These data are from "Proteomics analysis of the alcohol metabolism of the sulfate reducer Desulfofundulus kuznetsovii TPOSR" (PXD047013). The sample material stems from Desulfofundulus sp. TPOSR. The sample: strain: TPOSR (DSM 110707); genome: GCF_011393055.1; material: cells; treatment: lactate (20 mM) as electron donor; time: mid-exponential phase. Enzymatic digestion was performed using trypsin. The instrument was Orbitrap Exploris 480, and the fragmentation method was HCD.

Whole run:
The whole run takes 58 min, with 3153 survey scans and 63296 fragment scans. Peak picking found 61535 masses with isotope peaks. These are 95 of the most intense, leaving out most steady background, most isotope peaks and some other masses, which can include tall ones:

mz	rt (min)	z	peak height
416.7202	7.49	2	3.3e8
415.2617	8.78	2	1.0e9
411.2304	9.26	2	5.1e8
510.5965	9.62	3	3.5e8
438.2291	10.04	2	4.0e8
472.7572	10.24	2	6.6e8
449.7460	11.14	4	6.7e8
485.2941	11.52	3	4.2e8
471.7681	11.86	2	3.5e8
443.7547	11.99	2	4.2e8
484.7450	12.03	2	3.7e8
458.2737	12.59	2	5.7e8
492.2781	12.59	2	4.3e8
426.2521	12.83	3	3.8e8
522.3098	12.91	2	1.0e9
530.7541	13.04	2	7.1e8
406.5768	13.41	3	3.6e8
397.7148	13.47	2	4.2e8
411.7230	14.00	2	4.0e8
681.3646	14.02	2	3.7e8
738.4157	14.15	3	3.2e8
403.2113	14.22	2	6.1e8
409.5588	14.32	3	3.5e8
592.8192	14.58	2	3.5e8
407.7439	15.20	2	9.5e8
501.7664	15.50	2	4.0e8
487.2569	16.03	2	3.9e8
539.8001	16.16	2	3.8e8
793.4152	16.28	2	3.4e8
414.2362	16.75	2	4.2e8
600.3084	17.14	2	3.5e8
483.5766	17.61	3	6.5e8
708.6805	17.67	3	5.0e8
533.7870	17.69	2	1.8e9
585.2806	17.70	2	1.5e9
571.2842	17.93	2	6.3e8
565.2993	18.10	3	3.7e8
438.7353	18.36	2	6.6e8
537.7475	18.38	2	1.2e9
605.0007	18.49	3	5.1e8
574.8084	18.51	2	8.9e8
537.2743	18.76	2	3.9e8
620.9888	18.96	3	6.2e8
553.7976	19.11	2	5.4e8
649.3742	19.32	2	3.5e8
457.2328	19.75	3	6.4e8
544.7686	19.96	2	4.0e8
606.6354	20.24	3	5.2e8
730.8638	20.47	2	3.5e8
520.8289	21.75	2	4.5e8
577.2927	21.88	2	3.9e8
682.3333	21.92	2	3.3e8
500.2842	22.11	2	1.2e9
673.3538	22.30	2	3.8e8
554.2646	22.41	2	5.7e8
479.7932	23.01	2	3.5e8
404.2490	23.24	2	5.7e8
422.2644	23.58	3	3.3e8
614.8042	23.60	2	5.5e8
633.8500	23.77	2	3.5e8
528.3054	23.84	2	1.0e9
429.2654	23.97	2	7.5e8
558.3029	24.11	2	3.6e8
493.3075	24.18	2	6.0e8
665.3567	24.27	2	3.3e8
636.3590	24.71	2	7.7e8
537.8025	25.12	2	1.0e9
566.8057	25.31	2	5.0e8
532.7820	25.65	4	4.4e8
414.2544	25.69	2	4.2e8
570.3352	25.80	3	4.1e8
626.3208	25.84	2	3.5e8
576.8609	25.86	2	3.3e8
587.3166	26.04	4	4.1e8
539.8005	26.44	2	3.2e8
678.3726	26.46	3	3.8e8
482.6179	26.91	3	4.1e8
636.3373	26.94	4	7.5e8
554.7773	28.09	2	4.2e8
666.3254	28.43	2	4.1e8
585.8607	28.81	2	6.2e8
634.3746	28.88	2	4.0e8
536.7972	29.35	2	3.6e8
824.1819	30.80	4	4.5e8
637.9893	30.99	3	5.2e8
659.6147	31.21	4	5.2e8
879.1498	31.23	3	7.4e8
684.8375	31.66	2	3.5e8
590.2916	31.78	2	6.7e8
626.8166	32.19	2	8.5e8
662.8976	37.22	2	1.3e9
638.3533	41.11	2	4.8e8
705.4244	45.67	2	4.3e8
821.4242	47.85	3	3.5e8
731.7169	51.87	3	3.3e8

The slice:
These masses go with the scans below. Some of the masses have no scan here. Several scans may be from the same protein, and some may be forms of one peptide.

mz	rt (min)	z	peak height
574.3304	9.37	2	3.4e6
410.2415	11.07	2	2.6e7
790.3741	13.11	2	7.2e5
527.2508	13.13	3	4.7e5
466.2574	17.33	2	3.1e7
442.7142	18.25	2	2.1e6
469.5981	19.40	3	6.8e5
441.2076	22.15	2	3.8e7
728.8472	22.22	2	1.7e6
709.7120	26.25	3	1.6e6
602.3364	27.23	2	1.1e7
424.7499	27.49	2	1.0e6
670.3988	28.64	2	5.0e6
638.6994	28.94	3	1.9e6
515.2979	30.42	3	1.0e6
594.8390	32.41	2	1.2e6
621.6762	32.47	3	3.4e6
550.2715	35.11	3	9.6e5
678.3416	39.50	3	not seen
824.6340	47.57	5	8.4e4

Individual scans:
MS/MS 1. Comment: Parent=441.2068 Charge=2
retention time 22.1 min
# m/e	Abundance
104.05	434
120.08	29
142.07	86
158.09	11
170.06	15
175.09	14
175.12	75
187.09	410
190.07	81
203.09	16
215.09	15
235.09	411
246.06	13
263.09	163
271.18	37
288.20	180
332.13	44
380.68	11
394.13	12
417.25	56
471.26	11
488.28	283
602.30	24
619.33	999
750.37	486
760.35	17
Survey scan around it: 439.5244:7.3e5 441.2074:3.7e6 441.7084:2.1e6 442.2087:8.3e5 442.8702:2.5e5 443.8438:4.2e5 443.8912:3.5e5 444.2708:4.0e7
First choice: MMMAEIR
P(correct): 99%
Peak annotations: 619.33 (y(5)); 750.37 (y(6)); 104.05 (immonium M); 235.09 (a(2)); 488.28 (y(4)); 288.20 (y(2)); 263.09 (b(2)); 175.12 (y(1)); 332.13 (int(MAE)); 271.18 (y(2)-NH3); 602.30 (y(5)-NH3); 203.09 (int(MA)); 175.09 (int(MA-CO)); 394.13 (b(3)); 471.26 (y(4)-NH3); 158.09 (y(1)-NH3)

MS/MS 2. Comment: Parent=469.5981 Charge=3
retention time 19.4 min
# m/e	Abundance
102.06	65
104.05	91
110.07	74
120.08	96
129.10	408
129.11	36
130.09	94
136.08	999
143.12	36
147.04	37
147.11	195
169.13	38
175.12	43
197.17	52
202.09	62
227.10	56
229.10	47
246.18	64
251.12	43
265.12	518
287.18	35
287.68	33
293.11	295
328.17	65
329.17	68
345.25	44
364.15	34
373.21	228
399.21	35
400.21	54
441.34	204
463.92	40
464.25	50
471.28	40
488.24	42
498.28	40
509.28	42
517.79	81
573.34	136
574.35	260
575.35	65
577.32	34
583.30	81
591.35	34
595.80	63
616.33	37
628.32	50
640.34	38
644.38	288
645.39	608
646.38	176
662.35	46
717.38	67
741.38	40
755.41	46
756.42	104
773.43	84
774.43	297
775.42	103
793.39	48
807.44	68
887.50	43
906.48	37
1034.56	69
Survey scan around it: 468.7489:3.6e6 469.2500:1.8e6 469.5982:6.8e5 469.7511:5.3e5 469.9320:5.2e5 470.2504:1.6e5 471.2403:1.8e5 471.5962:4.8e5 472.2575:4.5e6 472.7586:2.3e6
First choice: KIMFGLTKDPEK
P(correct): 99%
Peak annotations: 129.10 (y(1)-H2O); 774.43 (b(7)-NH3); 373.21 (y(3)); 147.11 (y(1)); 120.08 (immonium F); 130.09 (y(1)-NH3); 104.05 (immonium M); 773.43 (b(7)-H2O); 517.79 (b(9)++); 583.30 (y(10)++); 1034.56 (b(9)); 717.38 (y(6)); 102.06 (immonium E); 887.50 (y(8)); 509.28 (b(9)-NH3++); 488.24 (y(4)); 463.92 (precursor-NH3+++); 616.33 (y(5)); 577.32 (b(5))

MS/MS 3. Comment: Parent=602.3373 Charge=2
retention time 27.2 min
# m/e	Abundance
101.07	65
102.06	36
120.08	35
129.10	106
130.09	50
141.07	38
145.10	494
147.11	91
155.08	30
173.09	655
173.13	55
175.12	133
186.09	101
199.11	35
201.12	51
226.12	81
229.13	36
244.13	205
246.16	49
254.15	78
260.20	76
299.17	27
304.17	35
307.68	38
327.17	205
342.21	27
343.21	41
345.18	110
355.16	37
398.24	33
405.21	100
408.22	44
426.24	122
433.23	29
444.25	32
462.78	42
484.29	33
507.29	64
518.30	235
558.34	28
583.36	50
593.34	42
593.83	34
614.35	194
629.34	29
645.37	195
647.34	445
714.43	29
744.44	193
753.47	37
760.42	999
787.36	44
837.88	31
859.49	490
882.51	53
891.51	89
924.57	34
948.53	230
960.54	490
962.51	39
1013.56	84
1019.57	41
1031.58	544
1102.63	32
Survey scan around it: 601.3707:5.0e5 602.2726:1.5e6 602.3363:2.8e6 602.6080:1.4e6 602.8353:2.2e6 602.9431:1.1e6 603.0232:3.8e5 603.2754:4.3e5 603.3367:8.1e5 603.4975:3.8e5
First choice: TAATVLELTER
P(correct): 99%
Peak annotations: 760.42 (y(6)); 173.09 (b(2)); 1031.58 (y(9)); 145.10 (a(2)); 859.49 (y(7)); 960.54 (y(8)); 647.34 (y(5)); 518.30 (y(4)); 327.17 (b(4)-H2O); 244.13 (b(3)); 175.12 (y(1)); 426.24 (b(5)-H2O); 345.18 (b(4)); 405.21 (y(3)); 1013.56 (y(9)-H2O); 226.12 (b(3)-H2O); 507.29 (y(9)-H2O++); 173.13 (int(TV-CO)); 882.51 (b(9)-H2O); 201.12 (int(TV)); 102.06 (immonium E); 304.17 (y(2)); 444.25 (b(5)); 155.08 (b(2)-H2O); 342.21 (int(VLE))

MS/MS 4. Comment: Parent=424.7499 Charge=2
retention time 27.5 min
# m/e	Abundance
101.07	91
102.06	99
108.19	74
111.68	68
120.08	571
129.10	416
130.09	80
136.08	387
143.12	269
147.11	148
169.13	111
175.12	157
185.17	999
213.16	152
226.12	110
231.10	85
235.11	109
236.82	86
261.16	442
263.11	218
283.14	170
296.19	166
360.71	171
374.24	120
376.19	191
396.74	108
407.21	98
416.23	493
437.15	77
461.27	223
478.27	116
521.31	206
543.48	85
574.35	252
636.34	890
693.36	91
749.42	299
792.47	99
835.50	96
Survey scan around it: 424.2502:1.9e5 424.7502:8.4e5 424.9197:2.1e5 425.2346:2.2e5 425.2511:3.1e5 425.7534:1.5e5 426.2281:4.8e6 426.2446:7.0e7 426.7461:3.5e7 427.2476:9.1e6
First choice: VIDFLNK
P(correct): 99%
Peak annotations: 185.17 (a(2)); 636.34 (y(5)); 120.08 (immonium F); 416.23 (precursor-NH3++); 261.16 (y(2)); 129.10 (y(1)-H2O); 749.42 (y(6)); 263.11 (int(DF)); 521.31 (y(4)); 376.19 (int(IDF)); 213.16 (b(2)); 147.11 (y(1)); 374.24 (y(3)); 235.11 (int(DF-CO)); 130.09 (y(1)-NH3)

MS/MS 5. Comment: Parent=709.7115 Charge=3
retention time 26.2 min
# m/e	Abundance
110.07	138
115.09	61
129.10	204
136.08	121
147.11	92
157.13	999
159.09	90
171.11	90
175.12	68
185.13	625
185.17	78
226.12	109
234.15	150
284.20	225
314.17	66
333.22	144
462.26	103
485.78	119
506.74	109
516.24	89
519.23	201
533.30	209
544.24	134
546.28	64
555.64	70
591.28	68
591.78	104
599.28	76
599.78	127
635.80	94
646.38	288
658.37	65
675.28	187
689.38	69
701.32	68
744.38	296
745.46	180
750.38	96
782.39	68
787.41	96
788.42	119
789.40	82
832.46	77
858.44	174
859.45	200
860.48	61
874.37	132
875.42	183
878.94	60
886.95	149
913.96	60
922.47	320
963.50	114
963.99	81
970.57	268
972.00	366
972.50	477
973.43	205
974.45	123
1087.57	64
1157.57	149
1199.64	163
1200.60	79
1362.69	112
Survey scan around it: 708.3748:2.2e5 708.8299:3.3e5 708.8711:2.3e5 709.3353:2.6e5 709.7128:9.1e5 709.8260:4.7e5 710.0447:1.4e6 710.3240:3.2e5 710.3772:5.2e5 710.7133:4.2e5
First choice: AIVAATTHYNDPQVLAEVSK
P(correct): 99%
Peak annotations: 157.13 (a(2)); 185.13 (b(2)); 972.50 (y(18)++ isotope); 972.00 (y(18)++); 922.47 (y(17)++); 646.38 (y(6)); 970.57 (y(9)); 284.20 (b(3)); 533.30 (y(5)); 129.10 (y(1)-H2O); 745.46 (y(7)); 1199.64 (y(11)); 234.15 (y(2)); 886.95 (y(16)++); 1157.57 (b(11)); 333.22 (y(3)); 110.07 (immonium H); 136.08 (immonium Y); 485.78 (y(9)++); 963.50 (y(18)-NH3++); 1362.69 (y(12)); 226.12 (int(PQ)); 462.26 (y(4)); 750.38 (y(13)++); 147.11 (y(1)); 171.11 (int(VA)); 789.40 (b(15)-NH3++); 314.17 (int(LAE)); 913.96 (y(17)-NH3++)

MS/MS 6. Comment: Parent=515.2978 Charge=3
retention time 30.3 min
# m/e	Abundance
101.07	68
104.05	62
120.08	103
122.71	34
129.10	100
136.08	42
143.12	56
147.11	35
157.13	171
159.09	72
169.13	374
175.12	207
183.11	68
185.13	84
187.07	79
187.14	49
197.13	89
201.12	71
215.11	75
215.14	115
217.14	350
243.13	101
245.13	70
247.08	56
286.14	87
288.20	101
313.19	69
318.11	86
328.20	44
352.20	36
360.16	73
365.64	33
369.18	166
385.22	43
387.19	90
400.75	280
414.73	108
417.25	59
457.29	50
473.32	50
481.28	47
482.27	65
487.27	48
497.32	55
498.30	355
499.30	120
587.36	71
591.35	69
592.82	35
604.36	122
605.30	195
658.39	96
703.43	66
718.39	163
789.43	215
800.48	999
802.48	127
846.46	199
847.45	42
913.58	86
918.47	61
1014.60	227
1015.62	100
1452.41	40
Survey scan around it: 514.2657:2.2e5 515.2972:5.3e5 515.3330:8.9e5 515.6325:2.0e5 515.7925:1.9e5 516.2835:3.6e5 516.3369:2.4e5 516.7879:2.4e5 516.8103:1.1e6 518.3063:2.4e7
First choice: IMDAVTIPVMAKVR
P(correct): 99%
Peak annotations: 800.48 (y(7)); 217.14 (a(2)); 400.75 (y(7)++); 175.12 (y(1)); 604.36 (y(5)); 499.30 (y(9)-NH3++); 387.19 (int(DAVT)); 286.14 (int(DAV)); 913.58 (y(8)); 318.11 (int(MDA)); 360.16 (b(3)); 245.13 (b(2)); 703.43 (y(6)); 104.05 (immonium M); 457.29 (y(8)++); 473.32 (y(4))

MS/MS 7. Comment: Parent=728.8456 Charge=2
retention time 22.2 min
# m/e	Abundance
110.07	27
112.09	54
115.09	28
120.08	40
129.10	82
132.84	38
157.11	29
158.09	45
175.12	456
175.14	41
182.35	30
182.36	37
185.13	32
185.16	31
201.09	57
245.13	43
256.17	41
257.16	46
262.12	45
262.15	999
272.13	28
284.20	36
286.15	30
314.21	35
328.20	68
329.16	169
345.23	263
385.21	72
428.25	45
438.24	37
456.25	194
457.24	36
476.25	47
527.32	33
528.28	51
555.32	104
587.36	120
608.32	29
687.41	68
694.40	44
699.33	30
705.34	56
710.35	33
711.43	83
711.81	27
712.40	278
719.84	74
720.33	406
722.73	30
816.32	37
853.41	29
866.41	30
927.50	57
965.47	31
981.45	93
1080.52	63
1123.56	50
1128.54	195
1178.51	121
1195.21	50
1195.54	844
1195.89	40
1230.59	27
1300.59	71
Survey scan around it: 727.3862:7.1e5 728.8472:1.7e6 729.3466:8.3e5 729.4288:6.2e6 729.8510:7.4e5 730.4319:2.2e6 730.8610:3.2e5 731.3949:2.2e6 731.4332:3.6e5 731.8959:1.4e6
First choice: RGDYVNFEVDSR
P(correct): 99%
Peak annotations: 262.15 (y(2)); 1195.54 (b(10)); 175.12 (y(1)); 720.33 (precursor-NH3++); 1128.54 (y(9)); 329.16 (b(3)); 1178.51 (b(10)-NH3); 981.45 (b(8)); 719.84 (precursor-H2O++); 1300.59 (y(11)); 1080.52 (b(9)); 705.34 (b(6)); 112.09 (immonium R-NH3); 476.25 (y(4)); 158.09 (y(1)-NH3); 245.13 (y(2)-NH3); 120.08 (immonium F); 965.47 (y(8)); 866.41 (y(7)); 157.11 (y(1)-H2O)

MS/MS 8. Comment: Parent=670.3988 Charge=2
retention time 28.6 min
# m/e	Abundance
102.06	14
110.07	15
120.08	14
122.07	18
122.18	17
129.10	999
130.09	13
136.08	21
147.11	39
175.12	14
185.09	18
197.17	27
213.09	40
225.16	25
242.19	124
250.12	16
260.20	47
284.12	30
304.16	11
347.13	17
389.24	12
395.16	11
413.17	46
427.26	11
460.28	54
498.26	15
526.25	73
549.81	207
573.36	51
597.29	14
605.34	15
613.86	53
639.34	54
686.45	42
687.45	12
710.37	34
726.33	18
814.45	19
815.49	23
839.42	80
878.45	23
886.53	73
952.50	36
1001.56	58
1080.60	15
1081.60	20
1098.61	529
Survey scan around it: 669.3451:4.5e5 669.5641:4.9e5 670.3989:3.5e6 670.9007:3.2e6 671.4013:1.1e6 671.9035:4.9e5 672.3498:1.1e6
First choice: unassigned

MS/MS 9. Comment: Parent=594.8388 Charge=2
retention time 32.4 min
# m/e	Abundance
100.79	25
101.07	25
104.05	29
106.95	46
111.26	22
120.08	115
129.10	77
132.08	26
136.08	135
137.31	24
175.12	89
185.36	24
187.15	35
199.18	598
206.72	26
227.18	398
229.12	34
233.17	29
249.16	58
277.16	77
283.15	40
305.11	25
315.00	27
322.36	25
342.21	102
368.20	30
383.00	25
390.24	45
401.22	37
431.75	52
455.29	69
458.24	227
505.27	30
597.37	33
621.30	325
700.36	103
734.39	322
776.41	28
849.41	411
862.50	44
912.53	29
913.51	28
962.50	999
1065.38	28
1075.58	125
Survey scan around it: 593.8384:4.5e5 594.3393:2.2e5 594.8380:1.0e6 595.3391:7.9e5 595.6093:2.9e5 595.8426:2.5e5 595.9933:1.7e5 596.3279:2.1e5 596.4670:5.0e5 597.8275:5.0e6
First choice: IILDLYGPER
P(correct): 99%
Peak annotations: 962.50 (y(8)); 199.18 (a(2)); 849.41 (y(7)); 227.18 (b(2)); 621.30 (y(5)); 734.39 (y(6)); 458.24 (y(4)); 136.08 (immonium Y); 1075.58 (y(9)); 342.21 (int(ILD)); 175.12 (y(1)); 277.16 (int(LY)); 455.29 (b(4)); 249.16 (int(LY-CO)); 401.22 (y(3)); 229.12 (int(LD)); 505.27 (int(LDLY))

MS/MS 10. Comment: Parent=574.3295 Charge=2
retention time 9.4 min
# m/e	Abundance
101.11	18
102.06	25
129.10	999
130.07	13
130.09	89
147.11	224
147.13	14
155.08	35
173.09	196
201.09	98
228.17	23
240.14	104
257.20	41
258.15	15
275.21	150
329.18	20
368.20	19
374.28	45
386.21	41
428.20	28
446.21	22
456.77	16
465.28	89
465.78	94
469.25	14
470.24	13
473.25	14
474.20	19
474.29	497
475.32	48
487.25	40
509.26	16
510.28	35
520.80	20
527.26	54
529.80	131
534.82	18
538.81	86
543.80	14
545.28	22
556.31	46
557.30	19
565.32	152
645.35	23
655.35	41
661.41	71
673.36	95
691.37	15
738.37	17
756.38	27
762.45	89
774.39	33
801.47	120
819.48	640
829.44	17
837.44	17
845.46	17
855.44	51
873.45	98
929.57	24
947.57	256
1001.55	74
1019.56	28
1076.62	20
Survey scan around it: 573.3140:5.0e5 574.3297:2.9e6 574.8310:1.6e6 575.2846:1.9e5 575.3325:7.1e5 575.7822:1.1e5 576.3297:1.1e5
First choice: AEKGTWTVKK
P(correct): 99%
Peak annotations: 129.10 (y(1)-H2O); 819.48 (y(7)); 474.29 (y(8)++); 947.57 (y(8)); 147.11 (y(1)); 173.09 (a(2)); 565.32 (precursor-H2O++); 275.21 (y(2)); 529.80 (y(9)-H2O++); 801.47 (y(7)-H2O); 240.14 (int(EK-H2O)); 873.45 (b(8)); 201.09 (b(2)); 465.78 (y(8)-NH3++); 130.09 (y(1)-NH3); 465.28 (y(8)-H2O++); 762.45 (y(6)); 538.81 (y(9)++); 1001.55 (b(9)); 661.41 (y(5)); 855.44 (b(8)-H2O); 475.32 (y(4)); 374.28 (y(3)); 257.20 (y(2)-H2O); 386.21 (b(4)); 487.25 (b(5)); 774.39 (b(7)); 756.38 (b(7)-H2O); 102.06 (immonium E); 929.57 (y(8)-H2O); 228.17 (int(VK)); 446.21 (int(GTWT)); 329.18 (b(3)); 1076.62 (y(9)); 368.20 (b(4)-H2O); 101.11 (immonium K); 845.46 (a(8)); 258.15 (int(EK)); 469.25 (b(5)-H2O); 473.25 (int(KGTW))

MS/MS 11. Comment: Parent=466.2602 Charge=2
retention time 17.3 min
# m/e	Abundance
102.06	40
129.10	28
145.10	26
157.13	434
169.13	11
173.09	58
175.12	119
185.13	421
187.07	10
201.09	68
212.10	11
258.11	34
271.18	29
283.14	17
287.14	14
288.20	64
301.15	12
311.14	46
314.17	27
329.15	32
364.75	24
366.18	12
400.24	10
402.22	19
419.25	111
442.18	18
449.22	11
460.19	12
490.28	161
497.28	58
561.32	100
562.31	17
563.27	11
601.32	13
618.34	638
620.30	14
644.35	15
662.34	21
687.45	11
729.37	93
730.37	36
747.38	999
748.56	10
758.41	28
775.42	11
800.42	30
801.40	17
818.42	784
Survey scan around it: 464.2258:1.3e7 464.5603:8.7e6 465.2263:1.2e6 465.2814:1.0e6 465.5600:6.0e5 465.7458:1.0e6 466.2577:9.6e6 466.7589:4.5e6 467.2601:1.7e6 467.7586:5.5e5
First choice: IAEGAAMIR
P(correct): 90%
Peak annotations: 747.38 (y(7)); 818.42 (y(8)); 618.34 (y(6)); 157.13 (a(2)); 185.13 (b(2)); 490.28 (y(4)); 175.12 (y(1)); 419.25 (y(3)); 561.32 (y(5)); 729.37 (y(7)-H2O); 201.09 (int(AE)); 288.20 (y(2)); 173.09 (int(AE-CO)); 102.06 (immonium E); 258.11 (int(AEG)); 329.15 (int(AEGA)); 800.42 (y(8)-H2O); 271.18 (y(2)-NH3); 314.17 (b(3)); 402.22 (y(3)-NH3); 601.32 (y(6)-NH3); 187.07 (int(EG))

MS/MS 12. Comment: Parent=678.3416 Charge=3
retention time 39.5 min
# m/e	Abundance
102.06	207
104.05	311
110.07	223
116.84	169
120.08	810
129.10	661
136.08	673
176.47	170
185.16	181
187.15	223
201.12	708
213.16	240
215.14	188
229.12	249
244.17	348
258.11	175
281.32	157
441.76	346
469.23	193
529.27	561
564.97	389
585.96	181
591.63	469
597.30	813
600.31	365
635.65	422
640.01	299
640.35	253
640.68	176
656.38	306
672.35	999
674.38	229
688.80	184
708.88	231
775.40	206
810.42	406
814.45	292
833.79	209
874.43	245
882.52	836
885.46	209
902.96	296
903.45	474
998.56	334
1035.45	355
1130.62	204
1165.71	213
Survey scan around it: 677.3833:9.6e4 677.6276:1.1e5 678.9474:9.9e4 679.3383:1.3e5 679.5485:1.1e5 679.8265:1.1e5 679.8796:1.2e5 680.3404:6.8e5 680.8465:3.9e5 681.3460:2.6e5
First choice: DLGEAMPGLEIATIAPEQR, carrying a sodium ion in place of a proton (+21.982 Da) at an undetermined site
P(correct): 40%
Peak annotations: 201.12 (a(2)); 529.27 (y(4)); 600.31 (y(5)); 1035.45 (b(10)); 998.56 (y(9)); 104.05 (immonium M); 902.96 (y(17)++); 814.45 (y(7)); 229.12 (b(2)); 874.43 (y(16)++); 708.88 (y(13)++); 102.06 (immonium E); 258.11 (int(GEA))

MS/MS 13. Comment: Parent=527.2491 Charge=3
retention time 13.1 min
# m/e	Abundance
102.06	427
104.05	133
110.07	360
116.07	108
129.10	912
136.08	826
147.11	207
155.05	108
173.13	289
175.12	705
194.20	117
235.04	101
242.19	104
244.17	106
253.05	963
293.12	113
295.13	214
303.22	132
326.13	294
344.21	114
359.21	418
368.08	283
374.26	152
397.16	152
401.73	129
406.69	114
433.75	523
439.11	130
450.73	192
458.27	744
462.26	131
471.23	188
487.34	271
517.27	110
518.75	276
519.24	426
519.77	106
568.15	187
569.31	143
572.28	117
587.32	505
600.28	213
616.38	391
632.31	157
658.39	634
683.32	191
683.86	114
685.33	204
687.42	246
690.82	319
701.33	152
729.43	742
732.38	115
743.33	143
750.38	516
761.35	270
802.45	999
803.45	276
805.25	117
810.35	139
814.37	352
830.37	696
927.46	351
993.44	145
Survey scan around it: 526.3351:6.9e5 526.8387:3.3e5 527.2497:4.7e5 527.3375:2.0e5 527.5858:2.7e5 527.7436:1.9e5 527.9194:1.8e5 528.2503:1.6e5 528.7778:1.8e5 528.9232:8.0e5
First choice: RQGEETEYEVSPR
P(correct): 90%
Peak annotations: 136.08 (immonium Y); 458.27 (y(4)); 175.12 (y(1)); 830.37 (b(7)); 750.38 (y(6)); 587.32 (y(5)); 102.06 (immonium E); 359.21 (y(3)); 600.28 (b(5)); 683.32 (b(6)-H2O); 471.23 (b(4)); 701.33 (b(6)); 993.44 (b(8)); 569.31 (y(5)-H2O); 572.28 (a(5)); 732.38 (y(6)-H2O); 406.69 (b(7)-H2O++)
Looks chimeric with: MGHAGAIIER [z=2] - 326.13 (b(3)); 397.16 (b(4)); 658.39 (y(6)); 729.43 (y(7))

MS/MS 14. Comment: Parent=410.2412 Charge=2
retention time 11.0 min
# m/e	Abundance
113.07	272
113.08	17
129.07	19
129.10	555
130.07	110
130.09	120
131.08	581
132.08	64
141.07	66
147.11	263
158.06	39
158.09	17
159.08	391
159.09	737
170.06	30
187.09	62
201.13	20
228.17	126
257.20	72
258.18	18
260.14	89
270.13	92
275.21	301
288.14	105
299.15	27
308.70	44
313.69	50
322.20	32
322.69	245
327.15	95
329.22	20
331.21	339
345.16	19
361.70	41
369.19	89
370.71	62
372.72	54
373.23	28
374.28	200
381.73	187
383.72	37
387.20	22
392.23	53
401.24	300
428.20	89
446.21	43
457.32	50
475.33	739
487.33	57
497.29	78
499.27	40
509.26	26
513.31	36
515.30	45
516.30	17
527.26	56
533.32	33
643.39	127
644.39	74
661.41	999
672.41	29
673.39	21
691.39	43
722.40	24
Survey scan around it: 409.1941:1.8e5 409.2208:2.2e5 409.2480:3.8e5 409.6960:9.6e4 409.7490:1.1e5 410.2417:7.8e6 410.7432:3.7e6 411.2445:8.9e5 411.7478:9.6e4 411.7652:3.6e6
Relative to scan 10, the neutral mass is about 328.18 Da lighter. The peaks in common include scan 10's y(1), y(2), y(3), y(4) and y(5). Shifted by that mass: scan 10's b(5) to 159.08 (b(2) here), b(7) to 446.21 (b(4) here).
First choice: GTWTVKK
P(correct): 99%
Peak annotations: 661.41 (y(5)); 475.33 (y(4)); 159.09 (immonium W); 131.08 (a(2)); 129.10 (y(1)-H2O); 159.08 (b(2)); 331.21 (y(5)++); 275.21 (y(2)); 401.24 (precursor-H2O++); 147.11 (y(1)); 322.69 (y(5)-NH3++); 374.28 (y(3)); 381.73 (y(6)++); 643.39 (y(5)-H2O); 228.17 (int(VK)); 130.09 (y(1)-NH3); 288.14 (int(TW)); 327.15 (b(3)-H2O); 270.13 (int(TW-H2O)); 369.19 (int(WTV-H2O)); 260.14 (int(TW-CO)); 428.20 (b(4)-H2O); 257.20 (y(2)-H2O); 141.07 (b(2)-H2O); 527.26 (b(5)-H2O); 372.72 (y(6)-H2O++); 457.32 (y(4)-H2O); 515.30 (int(WTVK)); 446.21 (b(4)); 322.20 (y(5)-H2O++); 387.20 (int(WTV)); 201.13 (int(TV)); 345.16 (b(3)); 258.18 (y(2)-NH3)

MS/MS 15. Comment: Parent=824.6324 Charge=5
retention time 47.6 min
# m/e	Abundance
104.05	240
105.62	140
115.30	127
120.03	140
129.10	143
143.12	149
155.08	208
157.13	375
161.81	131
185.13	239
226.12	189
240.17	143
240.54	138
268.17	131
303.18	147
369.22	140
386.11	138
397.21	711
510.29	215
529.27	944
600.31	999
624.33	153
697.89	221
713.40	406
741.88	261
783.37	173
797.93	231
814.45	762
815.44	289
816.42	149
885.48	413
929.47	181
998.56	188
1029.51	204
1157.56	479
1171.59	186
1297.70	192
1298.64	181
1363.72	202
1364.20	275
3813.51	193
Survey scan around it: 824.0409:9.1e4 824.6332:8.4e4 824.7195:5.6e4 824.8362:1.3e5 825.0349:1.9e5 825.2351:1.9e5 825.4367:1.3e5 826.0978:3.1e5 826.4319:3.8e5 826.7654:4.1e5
First choice: AIVAATTHYNDPQVLAEVSKDLGEAMPGLEIATIAPEQR
P(correct): 90%
Peak annotations: 600.31 (y(5)); 529.27 (y(4)); 814.45 (y(7)); 397.21 (int(PGLE)); 1157.56 (b(11)); 885.48 (y(8)); 713.40 (y(6)); 157.13 (a(2)); 104.05 (immonium M); 185.13 (b(2)); 797.93 (b(15)++); 697.89 (y(13)++); 510.29 (int(PGLEI)); 155.08 (int(PG)); 1297.70 (y(12)); 226.12 (int(PQ)); 998.56 (y(9)); 303.18 (y(2)); 268.17 (int(PGL))

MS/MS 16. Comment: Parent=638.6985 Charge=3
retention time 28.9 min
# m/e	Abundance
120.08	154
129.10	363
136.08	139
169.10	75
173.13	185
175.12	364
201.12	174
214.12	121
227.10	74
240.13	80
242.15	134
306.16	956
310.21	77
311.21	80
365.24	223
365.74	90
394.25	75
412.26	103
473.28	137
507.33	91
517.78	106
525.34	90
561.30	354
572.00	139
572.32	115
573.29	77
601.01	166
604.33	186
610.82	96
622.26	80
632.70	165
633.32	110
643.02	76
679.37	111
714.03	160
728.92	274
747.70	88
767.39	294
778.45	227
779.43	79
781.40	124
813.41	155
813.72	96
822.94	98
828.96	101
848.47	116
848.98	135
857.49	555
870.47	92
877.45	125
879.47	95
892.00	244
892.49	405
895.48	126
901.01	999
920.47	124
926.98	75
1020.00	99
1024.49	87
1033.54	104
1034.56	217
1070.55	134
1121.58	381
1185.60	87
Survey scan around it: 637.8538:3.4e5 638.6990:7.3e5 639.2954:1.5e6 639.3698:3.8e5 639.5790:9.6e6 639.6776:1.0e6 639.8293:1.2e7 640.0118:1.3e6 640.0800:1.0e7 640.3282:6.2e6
First choice: ISGTVVEVERDALTLRR
P(correct): 99%
Peak annotations: 901.01 (y(16)++); 857.49 (y(15)++); 892.49 (y(16)-NH3++); 175.12 (y(1)); 728.92 (y(12)++); 892.00 (y(16)-H2O++); 778.45 (y(13)++); 365.24 (y(6)++); 173.13 (a(2)); 201.12 (b(2)); 601.01 (y(16)+++); 632.70 (precursor-H2O+++); 572.00 (y(15)+++); 848.98 (y(15)-NH3++); 679.37 (y(11)++); 1185.60 (b(11)); 240.13 (b(3)-H2O)

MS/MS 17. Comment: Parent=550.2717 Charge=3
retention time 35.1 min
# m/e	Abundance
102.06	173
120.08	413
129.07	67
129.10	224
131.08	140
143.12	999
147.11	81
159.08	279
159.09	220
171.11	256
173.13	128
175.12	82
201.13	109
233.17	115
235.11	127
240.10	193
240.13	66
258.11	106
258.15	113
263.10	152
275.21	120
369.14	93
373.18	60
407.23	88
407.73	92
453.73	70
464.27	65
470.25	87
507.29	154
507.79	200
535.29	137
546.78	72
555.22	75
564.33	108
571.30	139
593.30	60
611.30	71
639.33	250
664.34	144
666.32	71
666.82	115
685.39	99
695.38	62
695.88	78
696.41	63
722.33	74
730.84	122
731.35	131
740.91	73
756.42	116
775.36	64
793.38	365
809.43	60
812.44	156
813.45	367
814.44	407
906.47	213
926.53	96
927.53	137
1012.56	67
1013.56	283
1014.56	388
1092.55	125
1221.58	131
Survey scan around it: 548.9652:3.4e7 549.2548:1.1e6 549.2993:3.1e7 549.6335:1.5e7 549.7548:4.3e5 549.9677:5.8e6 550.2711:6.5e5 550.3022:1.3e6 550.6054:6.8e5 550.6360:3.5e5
First choice: unassigned

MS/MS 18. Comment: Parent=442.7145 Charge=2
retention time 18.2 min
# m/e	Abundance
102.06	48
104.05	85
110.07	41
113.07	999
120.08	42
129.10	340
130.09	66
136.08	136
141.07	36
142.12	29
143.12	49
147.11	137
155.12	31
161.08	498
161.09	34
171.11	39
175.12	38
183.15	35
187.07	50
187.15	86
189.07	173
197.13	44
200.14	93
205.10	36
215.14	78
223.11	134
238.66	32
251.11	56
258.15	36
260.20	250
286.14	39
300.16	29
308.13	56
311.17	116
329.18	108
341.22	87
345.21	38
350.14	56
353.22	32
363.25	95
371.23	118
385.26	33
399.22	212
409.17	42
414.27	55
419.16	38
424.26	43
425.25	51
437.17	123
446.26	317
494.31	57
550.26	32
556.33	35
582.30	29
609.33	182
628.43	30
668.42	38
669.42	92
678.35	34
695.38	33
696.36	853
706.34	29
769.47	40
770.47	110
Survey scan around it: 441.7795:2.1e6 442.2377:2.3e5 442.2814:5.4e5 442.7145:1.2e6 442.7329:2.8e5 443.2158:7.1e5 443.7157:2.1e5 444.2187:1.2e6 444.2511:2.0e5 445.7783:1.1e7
First choice: GMSYGELK
P(correct): 99%
Peak annotations: 696.36 (y(6)); 161.08 (a(2)); 129.10 (y(1)-H2O); 446.26 (y(4)); 260.20 (y(2)); 609.33 (y(5)); 189.07 (b(2)); 147.11 (y(1)); 136.08 (immonium Y); 223.11 (int(SY-CO)); 437.17 (int(SYGE)); 371.23 (y(3)-H2O); 104.05 (immonium M); 130.09 (y(1)-NH3); 350.14 (int(YGE)); 251.11 (int(SY)); 187.07 (int(GE)); 102.06 (immonium E); 678.35 (y(6)-H2O); 300.16 (int(GEL))

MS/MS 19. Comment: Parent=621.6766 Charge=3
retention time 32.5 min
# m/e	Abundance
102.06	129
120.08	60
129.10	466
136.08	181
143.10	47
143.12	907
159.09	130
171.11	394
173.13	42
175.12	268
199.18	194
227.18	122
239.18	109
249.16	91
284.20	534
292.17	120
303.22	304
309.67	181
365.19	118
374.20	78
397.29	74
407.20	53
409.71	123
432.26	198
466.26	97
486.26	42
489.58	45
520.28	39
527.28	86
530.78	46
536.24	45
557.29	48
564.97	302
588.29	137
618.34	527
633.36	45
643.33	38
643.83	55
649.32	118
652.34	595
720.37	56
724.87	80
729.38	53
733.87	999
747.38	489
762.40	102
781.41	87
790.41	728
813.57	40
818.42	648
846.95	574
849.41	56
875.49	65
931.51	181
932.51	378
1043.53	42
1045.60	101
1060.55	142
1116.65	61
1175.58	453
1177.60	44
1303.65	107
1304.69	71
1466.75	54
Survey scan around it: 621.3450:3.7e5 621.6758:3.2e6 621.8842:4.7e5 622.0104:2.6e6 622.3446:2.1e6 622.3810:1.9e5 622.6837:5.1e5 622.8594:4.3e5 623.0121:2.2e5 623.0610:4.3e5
First choice: NLGEALRRIAEGAAMIR plus a sodium ion in place of a proton (+21.982 Da), site not determined
P(correct): 30%
Peak annotations: 818.42 (y(8)); 618.34 (y(6)); 747.38 (y(7)); 932.51 (b(8)); 175.12 (y(1)); 309.67 (y(6)++); 931.51 (y(9)); 102.06 (immonium E); 409.71 (y(8)++); 365.19 (y(7)-H2O++); 1045.60 (b(9)); 466.26 (y(9)++); 781.41 (y(14)-NH3++); 374.20 (y(7)++); 643.83 (b(12)-NH3++ isotope); 729.38 (y(7)-H2O); 643.33 (b(12)-NH3++)

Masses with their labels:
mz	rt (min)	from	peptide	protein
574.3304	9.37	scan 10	AEKGTWTVKK	pdxS
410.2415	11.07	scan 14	GTWTVKK	pdxS
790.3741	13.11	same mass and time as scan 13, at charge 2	RQGEETEYEVSPR	S-layer homology domain-containing protein (A0A1M6KQ64)
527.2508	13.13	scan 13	RQGEETEYEVSPR	S-layer homology domain-containing protein (A0A1M6KQ64)
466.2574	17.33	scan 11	IAEGAAMIR	pdxS
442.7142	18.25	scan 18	GMSYGELK	S-layer homology domain-containing protein (A0A1M6KQ64)
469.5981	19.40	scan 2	KIMFGLTKDPEK	DUF4264 domain-containing protein (A0A1M6DG56)
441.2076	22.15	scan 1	MMMAEIR	pdxS
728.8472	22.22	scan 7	RGDYVNFEVDSR	S-layer homology domain-containing protein (A0A1M6KQ64)
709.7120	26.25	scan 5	AIVAATTHYNDPQVLAEVSK	pdxS
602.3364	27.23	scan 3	TAATVLELTER	Putative ABC transport system ATP-binding protein (A0A1M6JRC8)
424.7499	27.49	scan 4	VIDFLNK	DUF4264 domain-containing protein (A0A1M6DG56)
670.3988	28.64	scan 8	unknown	-
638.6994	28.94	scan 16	ISGTVVEVERDALTLRR	S-layer homology domain-containing protein (A0A1M6KQ64)
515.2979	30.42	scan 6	IMDAVTIPVMAKVR	pdxS
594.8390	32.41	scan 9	IILDLYGPER	Putative ABC transport system ATP-binding protein (A0A1M6JRC8)
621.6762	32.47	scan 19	NLGEALRRIAEGAAMIR, carrying a sodium ion in place of a proton (+21.982 Da) at an undetermined site (only a guess)	pdxS, if the peptide is right
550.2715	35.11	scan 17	unknown	-
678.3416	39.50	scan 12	DLGEAMPGLEIATIAPEQR with a sodium ion in place of a proton (+21.982 Da) (unlocalised) (only a guess)	pdxS, if the peptide is right
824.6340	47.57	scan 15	AIVAATTHYNDPQVLAEVSKDLGEAMPGLEIATIAPEQR	pdxS

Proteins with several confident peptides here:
- Scans 1, 5, 6, 10, 11, 14 and 15: 7 peptides of Pyridoxal 5'-phosphate synthase subunit PdxS (pdxS, A0A1M6LG50, Desulfofundulus thermosubterraneus). These scans cover residues 2-11, 70-83, 139-147, 166-172 and 250-288 of its 294 residues. Scans 12 and 19 may belong here too.
- Scans 2 and 4: 2 peptides of DUF4264 domain-containing protein (SAMN02745219_00904, A0A1M6DG56, Desulfofundulus thermosubterraneus). These scans cover residues 25-31 and 37-48 of its 58 residues.
- Scans 3 and 9: 2 peptides of Putative ABC transport system ATP-binding protein (SAMN02745219_02678, A0A1M6JRC8, Desulfofundulus thermosubterraneus). These scans cover residues 183-193 and 227-236 of its 266 residues.
- Scans 7, 13, 16 and 18: 4 peptides of S-layer homology domain-containing protein (SAMN02745219_02941, A0A1M6KQ64, Desulfofundulus thermosubterraneus). These scans cover residues 372-400, 410-417 and 489-500 of its 657 residues.